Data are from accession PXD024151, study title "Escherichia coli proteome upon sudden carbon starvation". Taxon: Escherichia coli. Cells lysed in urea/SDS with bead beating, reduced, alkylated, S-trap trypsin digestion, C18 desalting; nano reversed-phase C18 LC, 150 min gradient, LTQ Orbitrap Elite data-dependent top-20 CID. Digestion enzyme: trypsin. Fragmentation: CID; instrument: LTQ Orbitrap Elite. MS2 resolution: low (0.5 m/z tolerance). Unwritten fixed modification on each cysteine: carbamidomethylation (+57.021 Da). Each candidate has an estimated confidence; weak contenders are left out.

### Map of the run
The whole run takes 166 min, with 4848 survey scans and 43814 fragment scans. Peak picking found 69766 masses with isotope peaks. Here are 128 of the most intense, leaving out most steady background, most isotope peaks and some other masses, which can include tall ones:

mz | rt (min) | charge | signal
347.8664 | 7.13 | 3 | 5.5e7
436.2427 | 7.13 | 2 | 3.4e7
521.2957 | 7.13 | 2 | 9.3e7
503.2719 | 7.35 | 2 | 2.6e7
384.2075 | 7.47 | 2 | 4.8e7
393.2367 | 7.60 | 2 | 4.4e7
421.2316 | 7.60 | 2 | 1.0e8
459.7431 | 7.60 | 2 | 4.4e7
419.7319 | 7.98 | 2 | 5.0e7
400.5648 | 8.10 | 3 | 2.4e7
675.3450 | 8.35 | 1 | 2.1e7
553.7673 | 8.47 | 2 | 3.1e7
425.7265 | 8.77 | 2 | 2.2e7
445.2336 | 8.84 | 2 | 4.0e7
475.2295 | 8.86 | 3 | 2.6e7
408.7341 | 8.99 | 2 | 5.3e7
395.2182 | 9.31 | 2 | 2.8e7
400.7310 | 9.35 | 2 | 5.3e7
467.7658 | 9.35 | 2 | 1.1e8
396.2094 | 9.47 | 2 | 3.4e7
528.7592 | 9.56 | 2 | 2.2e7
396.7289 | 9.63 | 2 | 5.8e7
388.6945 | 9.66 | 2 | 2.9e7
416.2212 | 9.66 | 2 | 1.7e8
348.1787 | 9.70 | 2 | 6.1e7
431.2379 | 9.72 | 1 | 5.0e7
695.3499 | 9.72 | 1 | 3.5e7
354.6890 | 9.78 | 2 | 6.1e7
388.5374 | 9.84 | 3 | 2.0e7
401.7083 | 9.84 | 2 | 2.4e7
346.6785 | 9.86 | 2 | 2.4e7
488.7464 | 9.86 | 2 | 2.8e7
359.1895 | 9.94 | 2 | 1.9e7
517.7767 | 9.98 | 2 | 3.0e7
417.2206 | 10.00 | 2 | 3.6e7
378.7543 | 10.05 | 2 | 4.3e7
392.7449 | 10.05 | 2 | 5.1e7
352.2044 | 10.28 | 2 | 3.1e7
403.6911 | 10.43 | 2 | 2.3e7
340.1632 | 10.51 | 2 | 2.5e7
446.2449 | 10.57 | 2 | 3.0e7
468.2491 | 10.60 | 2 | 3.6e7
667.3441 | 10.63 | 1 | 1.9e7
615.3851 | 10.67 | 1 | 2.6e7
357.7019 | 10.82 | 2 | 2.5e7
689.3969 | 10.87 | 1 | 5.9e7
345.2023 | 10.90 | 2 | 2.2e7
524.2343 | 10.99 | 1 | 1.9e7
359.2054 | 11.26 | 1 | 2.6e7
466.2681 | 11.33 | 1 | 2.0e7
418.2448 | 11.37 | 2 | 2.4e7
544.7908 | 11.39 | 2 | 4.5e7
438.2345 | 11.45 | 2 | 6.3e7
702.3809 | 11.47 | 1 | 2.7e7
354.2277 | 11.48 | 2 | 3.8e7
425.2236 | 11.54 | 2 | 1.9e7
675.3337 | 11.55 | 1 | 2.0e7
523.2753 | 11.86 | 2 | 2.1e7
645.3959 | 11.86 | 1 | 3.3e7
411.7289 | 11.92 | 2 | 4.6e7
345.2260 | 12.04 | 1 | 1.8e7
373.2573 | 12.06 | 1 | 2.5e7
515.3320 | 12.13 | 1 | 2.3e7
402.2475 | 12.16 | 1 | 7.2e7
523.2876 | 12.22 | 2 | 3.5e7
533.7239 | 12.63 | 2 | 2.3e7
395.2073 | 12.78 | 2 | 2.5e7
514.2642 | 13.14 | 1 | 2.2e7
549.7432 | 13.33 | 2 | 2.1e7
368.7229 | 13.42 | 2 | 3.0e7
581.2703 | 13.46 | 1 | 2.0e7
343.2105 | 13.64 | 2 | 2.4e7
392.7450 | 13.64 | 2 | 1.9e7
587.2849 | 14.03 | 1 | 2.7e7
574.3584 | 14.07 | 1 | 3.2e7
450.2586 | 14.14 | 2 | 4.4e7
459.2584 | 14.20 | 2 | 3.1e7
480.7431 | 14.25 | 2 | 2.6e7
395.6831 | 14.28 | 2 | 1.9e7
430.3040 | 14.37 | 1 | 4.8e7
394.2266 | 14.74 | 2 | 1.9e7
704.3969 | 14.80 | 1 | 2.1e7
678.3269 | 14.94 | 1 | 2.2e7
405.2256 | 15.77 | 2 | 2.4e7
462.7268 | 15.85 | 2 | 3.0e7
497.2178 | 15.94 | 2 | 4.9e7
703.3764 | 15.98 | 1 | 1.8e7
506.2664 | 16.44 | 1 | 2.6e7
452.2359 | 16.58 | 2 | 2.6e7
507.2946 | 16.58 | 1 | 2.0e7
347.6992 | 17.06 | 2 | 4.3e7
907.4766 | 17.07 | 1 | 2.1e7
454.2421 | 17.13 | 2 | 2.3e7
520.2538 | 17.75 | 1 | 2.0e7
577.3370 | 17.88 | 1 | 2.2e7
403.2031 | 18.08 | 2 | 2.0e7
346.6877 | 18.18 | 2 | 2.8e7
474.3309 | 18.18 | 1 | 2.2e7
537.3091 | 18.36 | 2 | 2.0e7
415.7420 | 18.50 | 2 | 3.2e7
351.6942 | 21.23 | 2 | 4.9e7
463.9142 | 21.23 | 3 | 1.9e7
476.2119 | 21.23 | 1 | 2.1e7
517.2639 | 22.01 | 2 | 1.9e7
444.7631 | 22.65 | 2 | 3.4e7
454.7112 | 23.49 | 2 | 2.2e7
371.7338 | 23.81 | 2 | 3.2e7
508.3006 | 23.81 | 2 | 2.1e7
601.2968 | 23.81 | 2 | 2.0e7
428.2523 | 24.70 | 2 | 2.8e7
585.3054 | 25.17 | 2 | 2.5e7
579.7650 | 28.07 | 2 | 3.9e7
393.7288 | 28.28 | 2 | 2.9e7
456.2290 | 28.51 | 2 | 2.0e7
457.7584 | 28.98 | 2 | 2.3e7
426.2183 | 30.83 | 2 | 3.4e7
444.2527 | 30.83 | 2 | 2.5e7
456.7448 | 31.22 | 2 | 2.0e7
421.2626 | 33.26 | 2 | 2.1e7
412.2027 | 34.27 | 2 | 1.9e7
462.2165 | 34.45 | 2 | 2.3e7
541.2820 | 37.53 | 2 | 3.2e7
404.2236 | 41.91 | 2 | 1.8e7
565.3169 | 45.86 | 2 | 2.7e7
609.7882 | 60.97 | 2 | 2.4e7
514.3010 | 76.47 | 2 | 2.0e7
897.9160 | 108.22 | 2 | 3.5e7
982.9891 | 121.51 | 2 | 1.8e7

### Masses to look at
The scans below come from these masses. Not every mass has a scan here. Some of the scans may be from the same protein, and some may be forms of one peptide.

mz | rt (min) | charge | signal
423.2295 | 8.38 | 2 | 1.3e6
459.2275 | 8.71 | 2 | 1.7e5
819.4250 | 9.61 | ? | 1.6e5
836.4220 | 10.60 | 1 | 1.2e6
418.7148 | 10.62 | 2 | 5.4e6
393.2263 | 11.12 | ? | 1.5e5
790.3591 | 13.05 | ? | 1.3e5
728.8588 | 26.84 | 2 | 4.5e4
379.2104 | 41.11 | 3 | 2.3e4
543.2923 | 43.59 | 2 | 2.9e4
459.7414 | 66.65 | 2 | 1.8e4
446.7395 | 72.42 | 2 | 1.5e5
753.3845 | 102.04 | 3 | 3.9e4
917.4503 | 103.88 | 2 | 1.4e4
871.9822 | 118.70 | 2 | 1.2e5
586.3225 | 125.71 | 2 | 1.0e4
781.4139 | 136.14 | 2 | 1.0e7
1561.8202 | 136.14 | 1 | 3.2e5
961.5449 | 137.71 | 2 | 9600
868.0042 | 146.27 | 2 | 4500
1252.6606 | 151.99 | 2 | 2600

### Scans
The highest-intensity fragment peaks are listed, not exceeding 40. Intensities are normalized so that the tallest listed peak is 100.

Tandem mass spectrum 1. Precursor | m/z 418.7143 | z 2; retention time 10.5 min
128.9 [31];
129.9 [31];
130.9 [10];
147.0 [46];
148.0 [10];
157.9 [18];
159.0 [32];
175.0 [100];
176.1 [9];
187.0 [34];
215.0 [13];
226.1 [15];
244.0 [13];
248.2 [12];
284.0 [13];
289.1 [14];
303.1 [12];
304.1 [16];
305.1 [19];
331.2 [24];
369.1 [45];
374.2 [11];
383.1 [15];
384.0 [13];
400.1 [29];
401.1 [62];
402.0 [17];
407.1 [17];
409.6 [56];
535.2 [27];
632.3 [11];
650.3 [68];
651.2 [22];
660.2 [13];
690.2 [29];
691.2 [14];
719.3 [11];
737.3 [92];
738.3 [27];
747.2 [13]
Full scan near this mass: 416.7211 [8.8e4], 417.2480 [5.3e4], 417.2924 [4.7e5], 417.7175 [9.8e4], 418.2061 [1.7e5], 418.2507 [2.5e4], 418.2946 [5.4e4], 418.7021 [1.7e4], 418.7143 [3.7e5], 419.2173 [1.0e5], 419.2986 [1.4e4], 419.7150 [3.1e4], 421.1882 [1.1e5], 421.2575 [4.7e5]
Rank 1: VSDKMEK (99%)
Assigned peaks:
147.0 y1 +K
407.1 y3 +ME
535.2 y4 +K
650.3 y5 +D
737.3 y6 +S
369.1 y6++
187.0 b2 +VS
690.2 b6
128.9 y1-H2O
284.0 b3-H2O
159.0 a2
409.6 p-H2O++
651.2 y5 iso1
691.2 b6 iso1
738.3 y6 iso1

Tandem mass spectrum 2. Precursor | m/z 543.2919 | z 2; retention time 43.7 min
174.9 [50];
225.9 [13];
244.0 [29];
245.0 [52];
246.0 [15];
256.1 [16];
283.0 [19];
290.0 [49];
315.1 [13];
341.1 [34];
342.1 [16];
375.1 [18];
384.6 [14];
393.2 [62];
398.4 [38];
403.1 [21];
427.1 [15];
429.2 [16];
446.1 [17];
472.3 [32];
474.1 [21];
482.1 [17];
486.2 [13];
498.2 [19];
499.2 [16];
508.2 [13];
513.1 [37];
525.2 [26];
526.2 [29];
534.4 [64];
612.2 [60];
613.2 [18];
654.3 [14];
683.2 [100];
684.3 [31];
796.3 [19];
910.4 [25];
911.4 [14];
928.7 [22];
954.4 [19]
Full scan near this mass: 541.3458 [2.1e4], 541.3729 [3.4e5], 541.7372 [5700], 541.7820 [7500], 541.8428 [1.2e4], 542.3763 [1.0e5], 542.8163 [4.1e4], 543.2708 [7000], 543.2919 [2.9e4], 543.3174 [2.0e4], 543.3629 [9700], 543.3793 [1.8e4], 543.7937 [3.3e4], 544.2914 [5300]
Rank 1: AAFLAVDNHK (99%)
Assigned peaks:
513.1 y4
612.2 y5 +V
683.2 y6 +A
796.3 y7 +L
472.3 y8++ +F
508.2 y9++ +A
290.0 b3 +AAF
403.1 b4 +L
474.1 b5 +A
375.1 a4
446.1 a5
534.4 p-H2O++
613.2 y5 iso1
684.3 y6 iso1

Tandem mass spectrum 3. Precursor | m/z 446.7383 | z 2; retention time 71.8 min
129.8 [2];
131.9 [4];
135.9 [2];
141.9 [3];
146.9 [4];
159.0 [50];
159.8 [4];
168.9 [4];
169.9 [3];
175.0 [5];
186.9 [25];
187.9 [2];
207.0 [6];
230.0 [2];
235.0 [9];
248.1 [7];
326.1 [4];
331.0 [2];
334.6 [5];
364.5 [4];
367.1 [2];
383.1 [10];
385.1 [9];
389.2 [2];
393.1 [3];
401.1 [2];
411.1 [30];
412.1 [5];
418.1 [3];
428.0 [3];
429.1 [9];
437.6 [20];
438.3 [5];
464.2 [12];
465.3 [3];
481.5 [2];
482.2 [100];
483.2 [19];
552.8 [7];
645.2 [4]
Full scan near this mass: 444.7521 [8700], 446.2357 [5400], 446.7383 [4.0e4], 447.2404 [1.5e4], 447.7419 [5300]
Rank 1: [-17.0265]-QLWPHTK (99%)
Assigned peaks:
146.9 y1 +K
248.1 y2 +T
385.1 y3 +H
482.2 y4 +P
334.6 y5++ +W
411.1 b3 +[-17.0265]-QLW
645.2 b5 +PH
230.0 y2-H2O
367.1 y3-H2O
464.2 y4-H2O
207.0 b2-H2O
393.1 b3-H2O
383.1 a3
437.6 p-H2O++
159.0 W immonium
412.1 b3 iso1
465.3 y4-H2O iso1
483.2 y4 iso1

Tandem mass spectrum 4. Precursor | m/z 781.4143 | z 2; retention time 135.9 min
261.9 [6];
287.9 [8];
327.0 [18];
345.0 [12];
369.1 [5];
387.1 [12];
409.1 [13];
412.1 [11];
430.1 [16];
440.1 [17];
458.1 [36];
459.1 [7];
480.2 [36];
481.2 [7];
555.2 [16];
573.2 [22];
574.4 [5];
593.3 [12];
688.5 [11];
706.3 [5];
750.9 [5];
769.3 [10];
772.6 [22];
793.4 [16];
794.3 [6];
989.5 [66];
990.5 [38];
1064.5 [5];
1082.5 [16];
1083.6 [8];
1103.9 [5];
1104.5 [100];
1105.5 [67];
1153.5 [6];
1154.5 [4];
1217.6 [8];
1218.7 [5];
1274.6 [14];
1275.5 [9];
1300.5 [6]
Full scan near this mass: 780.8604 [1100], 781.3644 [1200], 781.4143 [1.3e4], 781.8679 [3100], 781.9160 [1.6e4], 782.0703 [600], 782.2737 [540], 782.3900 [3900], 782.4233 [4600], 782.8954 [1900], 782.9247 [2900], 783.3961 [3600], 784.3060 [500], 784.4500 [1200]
Rank 1: DATGIDPVSLIAFDK (99%)
Assigned peaks:
261.9 y2 +DK
409.1 y3 +F
480.2 y4 +A
593.3 y5 +I
706.3 y6 +L
793.4 y7 +S
989.5 y9 +PV
1104.5 y10 +D
1217.6 y11 +I
1274.6 y12 +G
688.5 y13++ +T
287.9 b3 +DAT
345.0 b4 +G
458.1 b5 +I
573.2 b6 +D
769.3 b8 +PV
1082.5 b11 +SLI
1153.5 b12 +A
1300.5 b13 +F
327.0 b4-H2O
440.1 b5-H2O
555.2 b6-H2O
1064.5 b11-H2O
430.1 a5
772.6 p-H2O++
459.1 b5 iso1
481.2 y4 iso1
574.4 b6 iso1
794.3 y7 iso1
990.5 y9 iso1
1083.6 b11 iso1
1105.5 y10 iso1
1154.5 b12 iso1
1218.7 y11 iso1
1275.5 y12 iso1

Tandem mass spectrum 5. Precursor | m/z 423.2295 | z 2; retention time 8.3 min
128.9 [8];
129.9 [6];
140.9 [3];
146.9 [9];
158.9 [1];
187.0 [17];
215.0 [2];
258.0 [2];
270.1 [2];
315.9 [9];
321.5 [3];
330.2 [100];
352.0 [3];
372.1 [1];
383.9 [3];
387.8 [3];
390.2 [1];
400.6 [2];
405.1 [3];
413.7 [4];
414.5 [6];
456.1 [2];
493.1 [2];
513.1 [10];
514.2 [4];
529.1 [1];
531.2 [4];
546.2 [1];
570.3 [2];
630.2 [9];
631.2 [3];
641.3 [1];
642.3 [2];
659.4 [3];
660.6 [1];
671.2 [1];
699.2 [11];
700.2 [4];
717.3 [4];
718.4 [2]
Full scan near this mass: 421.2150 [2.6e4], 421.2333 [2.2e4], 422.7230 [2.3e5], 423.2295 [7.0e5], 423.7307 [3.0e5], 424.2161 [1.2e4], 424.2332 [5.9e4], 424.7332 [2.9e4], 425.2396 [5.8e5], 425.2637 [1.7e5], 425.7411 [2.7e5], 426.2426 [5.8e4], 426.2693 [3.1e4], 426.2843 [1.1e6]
Rank 1: ADLRNEK (99%)
Assigned peaks:
146.9 y1 +K
659.4 y5
330.2 y5++
387.8 y6++ +D
187.0 b2 +AD
456.1 b4 +LR
570.3 b5 +N
699.2 b6 +E
128.9 y1-H2O
660.6 y5 iso1
700.2 b6 iso1

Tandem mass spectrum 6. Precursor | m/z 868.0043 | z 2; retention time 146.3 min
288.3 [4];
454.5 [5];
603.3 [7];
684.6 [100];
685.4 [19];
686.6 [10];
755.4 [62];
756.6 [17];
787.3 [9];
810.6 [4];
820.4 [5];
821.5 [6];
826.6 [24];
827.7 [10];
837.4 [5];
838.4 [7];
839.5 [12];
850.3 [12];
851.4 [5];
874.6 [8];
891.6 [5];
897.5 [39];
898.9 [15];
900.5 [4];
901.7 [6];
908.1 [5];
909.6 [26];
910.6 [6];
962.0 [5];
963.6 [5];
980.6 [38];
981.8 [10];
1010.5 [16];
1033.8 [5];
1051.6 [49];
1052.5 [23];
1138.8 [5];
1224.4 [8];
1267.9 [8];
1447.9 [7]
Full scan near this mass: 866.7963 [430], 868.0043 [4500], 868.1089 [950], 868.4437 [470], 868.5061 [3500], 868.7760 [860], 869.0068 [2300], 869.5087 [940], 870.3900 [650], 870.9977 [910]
Rank 1: GPVTLEQLAAAPWILR (99%)
Assigned peaks:
288.3 y2 +LR
684.6 y5 +PWI
755.4 y6 +A
826.6 y7 +A
897.5 y8 +A
1010.5 y9 +L
1138.8 y10 +Q
1267.9 y11 +E
839.5 y15++
838.4 b8
909.6 b9 +A
980.6 b10 +A
1051.6 b11 +A
1447.9 b14 +PWI
820.4 b8-H2O
821.5 b8-NH3
891.6 b9-H2O
963.6 b10-NH3
1033.8 b11-H2O
810.6 a8
685.4 y5 iso1
756.6 y6 iso1
827.7 y7 iso1
910.6 b9 iso1
1052.5 b11 iso1

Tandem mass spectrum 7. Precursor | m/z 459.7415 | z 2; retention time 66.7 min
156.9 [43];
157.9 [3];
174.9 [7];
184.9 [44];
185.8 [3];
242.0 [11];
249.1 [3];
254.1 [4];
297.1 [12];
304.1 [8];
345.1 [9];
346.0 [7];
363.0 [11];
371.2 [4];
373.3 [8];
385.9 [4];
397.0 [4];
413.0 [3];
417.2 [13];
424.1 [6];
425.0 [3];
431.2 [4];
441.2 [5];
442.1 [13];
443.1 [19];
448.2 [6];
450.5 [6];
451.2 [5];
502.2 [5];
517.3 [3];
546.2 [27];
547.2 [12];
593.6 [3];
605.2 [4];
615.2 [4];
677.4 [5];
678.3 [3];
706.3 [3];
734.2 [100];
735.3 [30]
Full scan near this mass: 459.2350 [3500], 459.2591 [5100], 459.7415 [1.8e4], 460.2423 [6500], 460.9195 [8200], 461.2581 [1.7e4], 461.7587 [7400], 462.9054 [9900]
Rank 1: ALGMELER (99%)
Assigned peaks:
174.9 y1 +R
304.1 y2 +E
417.2 y3 +L
546.2 y4 +E
734.2 y6 +GM
424.1 y7++ +L
184.9 b2 +AL
242.0 b3 +G
373.3 b4 +M
502.2 b5 +E
615.2 b6 +L
156.9 a2
345.1 a4
547.2 y4 iso1
735.3 y6 iso1

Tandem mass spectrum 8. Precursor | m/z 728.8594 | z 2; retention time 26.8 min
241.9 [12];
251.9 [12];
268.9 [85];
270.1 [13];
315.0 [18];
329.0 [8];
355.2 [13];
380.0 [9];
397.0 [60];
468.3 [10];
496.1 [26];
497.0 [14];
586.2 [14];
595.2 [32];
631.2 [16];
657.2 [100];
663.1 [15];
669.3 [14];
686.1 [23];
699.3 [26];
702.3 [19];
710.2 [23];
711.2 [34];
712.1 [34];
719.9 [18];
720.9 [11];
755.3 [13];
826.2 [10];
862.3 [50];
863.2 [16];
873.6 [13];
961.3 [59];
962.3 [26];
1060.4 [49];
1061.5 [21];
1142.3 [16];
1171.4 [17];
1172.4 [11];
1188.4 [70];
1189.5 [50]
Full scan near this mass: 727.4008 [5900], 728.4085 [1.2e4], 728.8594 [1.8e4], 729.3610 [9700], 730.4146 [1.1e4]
Rank 1: MHQVVCATTNPAK (99%)
Assigned peaks:
315.0 y3 +PAK
631.2 y6 +TTN
702.3 y7 +A
862.3 y8 +C
961.3 y9 +V
1060.4 y10 +V
1188.4 y11 +Q
663.1 y12++ +H
268.9 b2 +MH
397.0 b3 +Q
496.1 b4 +V
595.2 b5 +V
755.3 b6 +C
826.2 b7 +A
1142.3 b10 +TTN
1171.4 y11-NH3
251.9 b2-NH3
380.0 b3-NH3
719.9 p-H2O++
863.2 y8 iso1
962.3 y9 iso1
1061.5 y10 iso1
1172.4 y11-NH3 iso1
1189.5 y11 iso1

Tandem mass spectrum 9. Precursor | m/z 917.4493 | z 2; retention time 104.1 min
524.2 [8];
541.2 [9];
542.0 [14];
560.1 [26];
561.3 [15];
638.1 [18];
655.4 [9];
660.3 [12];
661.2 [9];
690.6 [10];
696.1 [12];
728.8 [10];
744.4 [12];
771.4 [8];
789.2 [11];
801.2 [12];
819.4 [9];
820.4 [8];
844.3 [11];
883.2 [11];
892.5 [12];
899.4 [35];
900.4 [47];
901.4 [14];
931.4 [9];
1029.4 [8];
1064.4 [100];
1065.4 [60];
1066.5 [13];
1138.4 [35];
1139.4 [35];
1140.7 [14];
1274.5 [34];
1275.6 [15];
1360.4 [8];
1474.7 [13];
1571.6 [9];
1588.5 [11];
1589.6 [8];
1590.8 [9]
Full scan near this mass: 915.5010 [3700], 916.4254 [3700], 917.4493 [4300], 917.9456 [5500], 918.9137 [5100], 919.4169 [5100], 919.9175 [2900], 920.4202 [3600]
Rank 1: [-17.0265]-QMSETPLPENHLLDAR (90%)
Assigned peaks:
1064.4 y9
1274.5 y11 +PL
560.1 b5
1360.4 b12
1588.5 b14 +LD
542.0 b5-H2O
1571.6 b14-NH3
1065.4 y9 iso1
1275.6 y11 iso1
1589.6 b14 iso1

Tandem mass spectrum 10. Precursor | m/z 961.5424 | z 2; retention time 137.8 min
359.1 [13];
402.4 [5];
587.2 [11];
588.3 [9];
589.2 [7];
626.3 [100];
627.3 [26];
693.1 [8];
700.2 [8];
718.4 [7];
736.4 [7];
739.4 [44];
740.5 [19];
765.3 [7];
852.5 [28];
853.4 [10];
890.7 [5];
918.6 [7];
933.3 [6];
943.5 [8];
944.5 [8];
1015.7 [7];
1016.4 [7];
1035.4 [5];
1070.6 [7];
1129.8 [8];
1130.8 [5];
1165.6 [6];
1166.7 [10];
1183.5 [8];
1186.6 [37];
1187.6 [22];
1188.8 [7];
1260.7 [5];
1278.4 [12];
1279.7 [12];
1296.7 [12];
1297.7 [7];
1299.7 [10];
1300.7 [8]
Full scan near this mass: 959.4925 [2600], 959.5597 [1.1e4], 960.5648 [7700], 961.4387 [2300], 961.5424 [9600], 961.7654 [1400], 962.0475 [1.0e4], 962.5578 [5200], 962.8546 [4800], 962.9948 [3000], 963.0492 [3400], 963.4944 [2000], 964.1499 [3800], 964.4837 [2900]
Rank 1: IYASSTIGNYILPAVIAR (90%)
Assigned peaks:
359.1 y3 +IAR
626.3 y6 +PAV
739.4 y7 +L
852.5 y8 +I
1015.7 y9 +Y
1129.8 y10 +N
1186.6 y11 +G
1299.7 y12 +I
736.4 b7
1070.6 b10 +GNY
1183.5 b11 +I
1296.7 b12 +L
1165.6 b11-H2O
765.3 a8
627.3 y6 iso1
740.5 y7 iso1
853.4 y8 iso1
1130.8 y10 iso1
1187.6 y11 iso1
1297.7 b12 iso1
1300.7 y12 iso1

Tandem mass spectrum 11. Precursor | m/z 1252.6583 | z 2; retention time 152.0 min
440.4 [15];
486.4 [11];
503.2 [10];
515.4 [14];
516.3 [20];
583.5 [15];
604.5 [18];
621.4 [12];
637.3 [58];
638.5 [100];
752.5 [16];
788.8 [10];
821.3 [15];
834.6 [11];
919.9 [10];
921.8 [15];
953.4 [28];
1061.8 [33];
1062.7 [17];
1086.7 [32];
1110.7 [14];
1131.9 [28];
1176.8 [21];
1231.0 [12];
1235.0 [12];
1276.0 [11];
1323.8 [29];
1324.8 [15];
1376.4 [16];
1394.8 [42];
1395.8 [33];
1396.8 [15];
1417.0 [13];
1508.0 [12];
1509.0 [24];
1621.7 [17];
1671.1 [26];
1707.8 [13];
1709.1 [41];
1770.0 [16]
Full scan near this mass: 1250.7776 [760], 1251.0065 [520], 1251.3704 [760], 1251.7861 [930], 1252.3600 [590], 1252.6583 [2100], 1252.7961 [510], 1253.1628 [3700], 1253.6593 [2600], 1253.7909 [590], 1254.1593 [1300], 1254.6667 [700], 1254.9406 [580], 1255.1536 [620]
Rank 1: [+27.9949]-DATGIDPVSLIAFDKVVMTADAVK (35%)
Assigned peaks:
503.2 y5
604.5 y6 +T
834.6 y8 +VM
1061.8 y10 +KV
1176.8 y11 +D
1323.8 y12 +F
1394.8 y13 +A
1508.0 y14 +I
1707.8 y16 +SL
1110.7 b11
1671.1 b16
1770.0 b17 +V
583.5 b6-H2O
486.4 b5 or y5-NH3
1062.7 y10 iso1
1324.8 y12 iso1
1395.8 y13 iso1

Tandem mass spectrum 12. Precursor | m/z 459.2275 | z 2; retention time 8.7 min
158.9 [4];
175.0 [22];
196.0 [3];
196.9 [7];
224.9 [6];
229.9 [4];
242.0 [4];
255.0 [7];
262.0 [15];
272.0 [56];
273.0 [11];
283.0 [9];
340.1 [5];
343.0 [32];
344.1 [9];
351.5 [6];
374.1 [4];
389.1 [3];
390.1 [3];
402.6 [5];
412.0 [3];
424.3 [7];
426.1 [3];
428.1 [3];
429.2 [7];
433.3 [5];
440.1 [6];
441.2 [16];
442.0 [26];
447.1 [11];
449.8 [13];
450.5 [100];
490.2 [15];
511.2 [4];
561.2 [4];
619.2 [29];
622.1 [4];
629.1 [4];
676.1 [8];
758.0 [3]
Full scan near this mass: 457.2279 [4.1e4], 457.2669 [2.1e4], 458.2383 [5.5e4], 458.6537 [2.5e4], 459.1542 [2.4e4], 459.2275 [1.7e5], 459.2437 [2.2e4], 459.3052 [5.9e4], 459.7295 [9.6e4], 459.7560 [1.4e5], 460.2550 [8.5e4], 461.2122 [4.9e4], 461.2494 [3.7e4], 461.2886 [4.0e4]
Rank 1: QLDNGQSR (95%)
Assigned peaks:
175.0 y1 +R
262.0 y2 +S
447.1 y4 +GQ
561.2 y5 +N
676.1 y6 +D
242.0 b2 +QL
429.2 y4-H2O
272.0 y5-H2O++
224.9 b2-NH3
340.1 b3-NH3
511.2 b5-NH3
450.5 p-H2O++

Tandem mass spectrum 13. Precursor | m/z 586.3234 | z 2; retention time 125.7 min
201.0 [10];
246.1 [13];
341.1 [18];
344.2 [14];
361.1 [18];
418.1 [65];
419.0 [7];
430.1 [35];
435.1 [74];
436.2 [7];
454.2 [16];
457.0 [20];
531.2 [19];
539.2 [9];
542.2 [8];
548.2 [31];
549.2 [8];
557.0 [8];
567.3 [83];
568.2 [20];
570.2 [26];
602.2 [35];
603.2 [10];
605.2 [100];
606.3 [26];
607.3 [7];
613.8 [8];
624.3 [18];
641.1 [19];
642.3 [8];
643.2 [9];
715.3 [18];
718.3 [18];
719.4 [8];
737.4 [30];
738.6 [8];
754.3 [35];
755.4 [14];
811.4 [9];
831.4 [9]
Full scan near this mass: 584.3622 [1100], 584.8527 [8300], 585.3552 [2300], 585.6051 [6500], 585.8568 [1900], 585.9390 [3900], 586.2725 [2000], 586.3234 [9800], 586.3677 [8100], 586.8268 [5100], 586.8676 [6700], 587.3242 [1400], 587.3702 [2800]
Rank 1: DLDLLALGDAR (99%)
Assigned peaks:
246.1 y2 +AR
361.1 y3 +D
418.1 y4 +G
531.2 y5 +L
602.2 y6 +A
715.3 y7 +L
344.2 b3 +DLD
457.0 b4 +L
570.2 b5 +L
641.1 b6 +A
754.3 b7 +L
811.4 b8 +G
201.0 a2
542.2 a5
419.0 y4 iso1
603.2 y6 iso1
642.3 b6 iso1
755.4 b7 iso1

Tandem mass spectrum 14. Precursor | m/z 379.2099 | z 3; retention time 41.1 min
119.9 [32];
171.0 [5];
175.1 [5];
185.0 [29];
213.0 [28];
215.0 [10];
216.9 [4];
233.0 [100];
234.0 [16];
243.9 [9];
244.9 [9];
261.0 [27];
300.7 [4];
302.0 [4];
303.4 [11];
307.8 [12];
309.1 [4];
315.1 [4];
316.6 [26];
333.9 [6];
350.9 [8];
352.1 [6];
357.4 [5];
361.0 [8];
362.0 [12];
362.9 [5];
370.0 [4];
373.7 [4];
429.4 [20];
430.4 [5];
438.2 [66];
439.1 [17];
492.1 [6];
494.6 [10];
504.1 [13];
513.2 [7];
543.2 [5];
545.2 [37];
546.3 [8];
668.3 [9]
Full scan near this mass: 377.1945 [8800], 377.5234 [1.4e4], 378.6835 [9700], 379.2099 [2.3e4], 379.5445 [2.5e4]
Rank 1: FIQDLSERK (99%)
Assigned peaks:
316.6 y5++
438.2 y7++ +QD
494.6 y8++ +I
261.0 b2 +FI
504.1 b4 +QD
309.1 b5++ +L
307.8 y5-H2O++
233.0 a2
361.0 a3
119.9 F immonium

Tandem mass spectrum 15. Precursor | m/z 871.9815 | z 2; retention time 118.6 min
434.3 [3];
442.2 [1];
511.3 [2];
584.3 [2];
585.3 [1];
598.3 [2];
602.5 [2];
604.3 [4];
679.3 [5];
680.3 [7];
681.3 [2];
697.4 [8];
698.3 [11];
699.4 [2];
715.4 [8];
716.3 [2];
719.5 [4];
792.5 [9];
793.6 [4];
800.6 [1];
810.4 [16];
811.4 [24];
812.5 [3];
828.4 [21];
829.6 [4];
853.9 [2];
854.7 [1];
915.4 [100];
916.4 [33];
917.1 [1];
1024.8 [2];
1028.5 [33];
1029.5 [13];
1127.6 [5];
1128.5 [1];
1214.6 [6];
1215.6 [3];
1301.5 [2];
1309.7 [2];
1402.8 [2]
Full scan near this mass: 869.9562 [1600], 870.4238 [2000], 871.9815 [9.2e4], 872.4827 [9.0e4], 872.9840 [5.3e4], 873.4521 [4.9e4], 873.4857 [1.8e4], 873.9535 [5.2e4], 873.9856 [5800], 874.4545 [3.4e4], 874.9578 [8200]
Rank 1: ILNTSSVIPVDGLCVR (99%)
Assigned peaks:
434.3 y3 +CVR
604.3 y5 +GL
719.5 y6 +D
915.4 y8 +PV
1028.5 y9 +I
1127.6 y10 +V
1214.6 y11 +S
442.2 b4
715.4 b7 +SSV
828.4 b8 +I
1024.8 b10 +PV
1309.7 b13 +DGL
511.3 b5-H2O
598.3 b6-H2O
697.4 b7-H2O
698.3 b7-NH3
810.4 b8-H2O
811.4 b8-NH3
699.4 b7-NH3 iso1
716.3 b7 iso1
812.5 b8-NH3 iso1
829.6 b8 iso1
916.4 y8 iso1
1029.5 y9 iso1
1128.5 y10 iso1
1215.6 y11 iso1

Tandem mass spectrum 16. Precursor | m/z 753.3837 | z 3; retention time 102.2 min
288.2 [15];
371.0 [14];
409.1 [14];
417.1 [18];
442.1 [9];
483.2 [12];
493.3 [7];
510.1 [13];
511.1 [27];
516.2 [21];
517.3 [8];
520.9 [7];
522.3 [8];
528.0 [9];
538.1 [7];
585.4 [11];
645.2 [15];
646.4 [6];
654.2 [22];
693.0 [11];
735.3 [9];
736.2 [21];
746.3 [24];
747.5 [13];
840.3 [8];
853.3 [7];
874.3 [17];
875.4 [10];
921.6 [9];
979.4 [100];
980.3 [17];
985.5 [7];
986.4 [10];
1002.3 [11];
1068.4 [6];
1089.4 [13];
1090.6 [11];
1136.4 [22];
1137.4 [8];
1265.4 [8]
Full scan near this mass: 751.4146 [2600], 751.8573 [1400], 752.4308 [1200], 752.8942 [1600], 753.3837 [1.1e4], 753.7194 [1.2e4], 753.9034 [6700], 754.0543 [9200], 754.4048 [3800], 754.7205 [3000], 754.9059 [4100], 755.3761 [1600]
Rank 1: AGREPSLEDLTSQQTEVELR (99%)
Assigned peaks:
288.2 y2 +LR
417.1 y3 +E
516.2 y4 +V
645.2 y5 +E
746.3 y6 +T
874.3 y7 +Q
1002.3 y8 +Q
1089.4 y9 +S
511.1 b5
840.3 b8 +SLE
1068.4 b10 +DL
585.4 b11++ +T
693.0 b13++ +SQ
921.6 b17++
986.4 b18++ +E
985.5 y8-NH3
979.4 y17-NH3++
517.3 y4 iso1
747.5 y6 iso1
875.4 y7 iso1
1090.6 y9 iso1

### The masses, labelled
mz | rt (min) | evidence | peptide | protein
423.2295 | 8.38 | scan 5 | ADLRNEK | thrS
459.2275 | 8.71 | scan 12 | QLDNGQSR | asd
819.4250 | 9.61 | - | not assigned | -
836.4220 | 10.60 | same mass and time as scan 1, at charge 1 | VSDKMEK | rpsQ
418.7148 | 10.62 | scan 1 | VSDKMEK | rpsQ
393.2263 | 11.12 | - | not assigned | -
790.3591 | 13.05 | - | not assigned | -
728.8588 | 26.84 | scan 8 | MHQVVCATTNPAK | yjjX
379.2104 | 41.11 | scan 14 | FIQDLSERK | mfd
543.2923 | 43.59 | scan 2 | AAFLAVDNHK | mfd
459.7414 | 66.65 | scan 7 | ALGMELER | yigI
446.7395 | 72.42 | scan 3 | [-17.0265]-QLWPHTK | thrS
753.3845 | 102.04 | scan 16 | AGREPSLEDLTSQQTEVELR | mfd
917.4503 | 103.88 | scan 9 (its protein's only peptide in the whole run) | [-17.0265]-QMSETPLPENHLLDAR | yihM (rests on one peptide)
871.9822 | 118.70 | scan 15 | ILNTSSVIPVDGLCVR | asd
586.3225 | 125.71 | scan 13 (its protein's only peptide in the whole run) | DLDLLALGDAR | fecD (rests on one peptide)
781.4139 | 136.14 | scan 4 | DATGIDPVSLIAFDK | rplD
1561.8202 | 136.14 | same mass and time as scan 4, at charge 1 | DATGIDPVSLIAFDK | rplD
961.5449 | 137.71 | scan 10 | IYASSTIGNYILPAVIAR | yeiE
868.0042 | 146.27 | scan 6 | GPVTLEQLAAAPWILR | yeiE
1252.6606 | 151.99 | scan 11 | [+27.9949]-DATGIDPVSLIAFDKVVMTADAVK (only a guess) | rplD, if the peptide is right

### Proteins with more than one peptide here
- Scans 2, 14 and 16: 3 peptides of Transcription-repair-coupling factor (mfd, P30958). These scans cover residues 641-650, 988-1007 and 1121-1129 of its 1148 residues.
- Scans 3 and 5: 2 peptides of Threonine--tRNA ligase (thrS, Q8XE27). These scans cover residues 85-91 and 571-577 of its 642 residues.
- Scans 6 and 10: 2 peptides of Uncharacterized HTH-type transcriptional regulator YeiE (yeiE, P0ACR6). These scans cover residues 93-110 and 176-191 of its 293 residues.
- Scans 12 and 15: 2 peptides of Aspartate-semialdehyde dehydrogenase (asd, P0A9R0). These scans cover residues 233-240 and 252-267 of its 367 residues.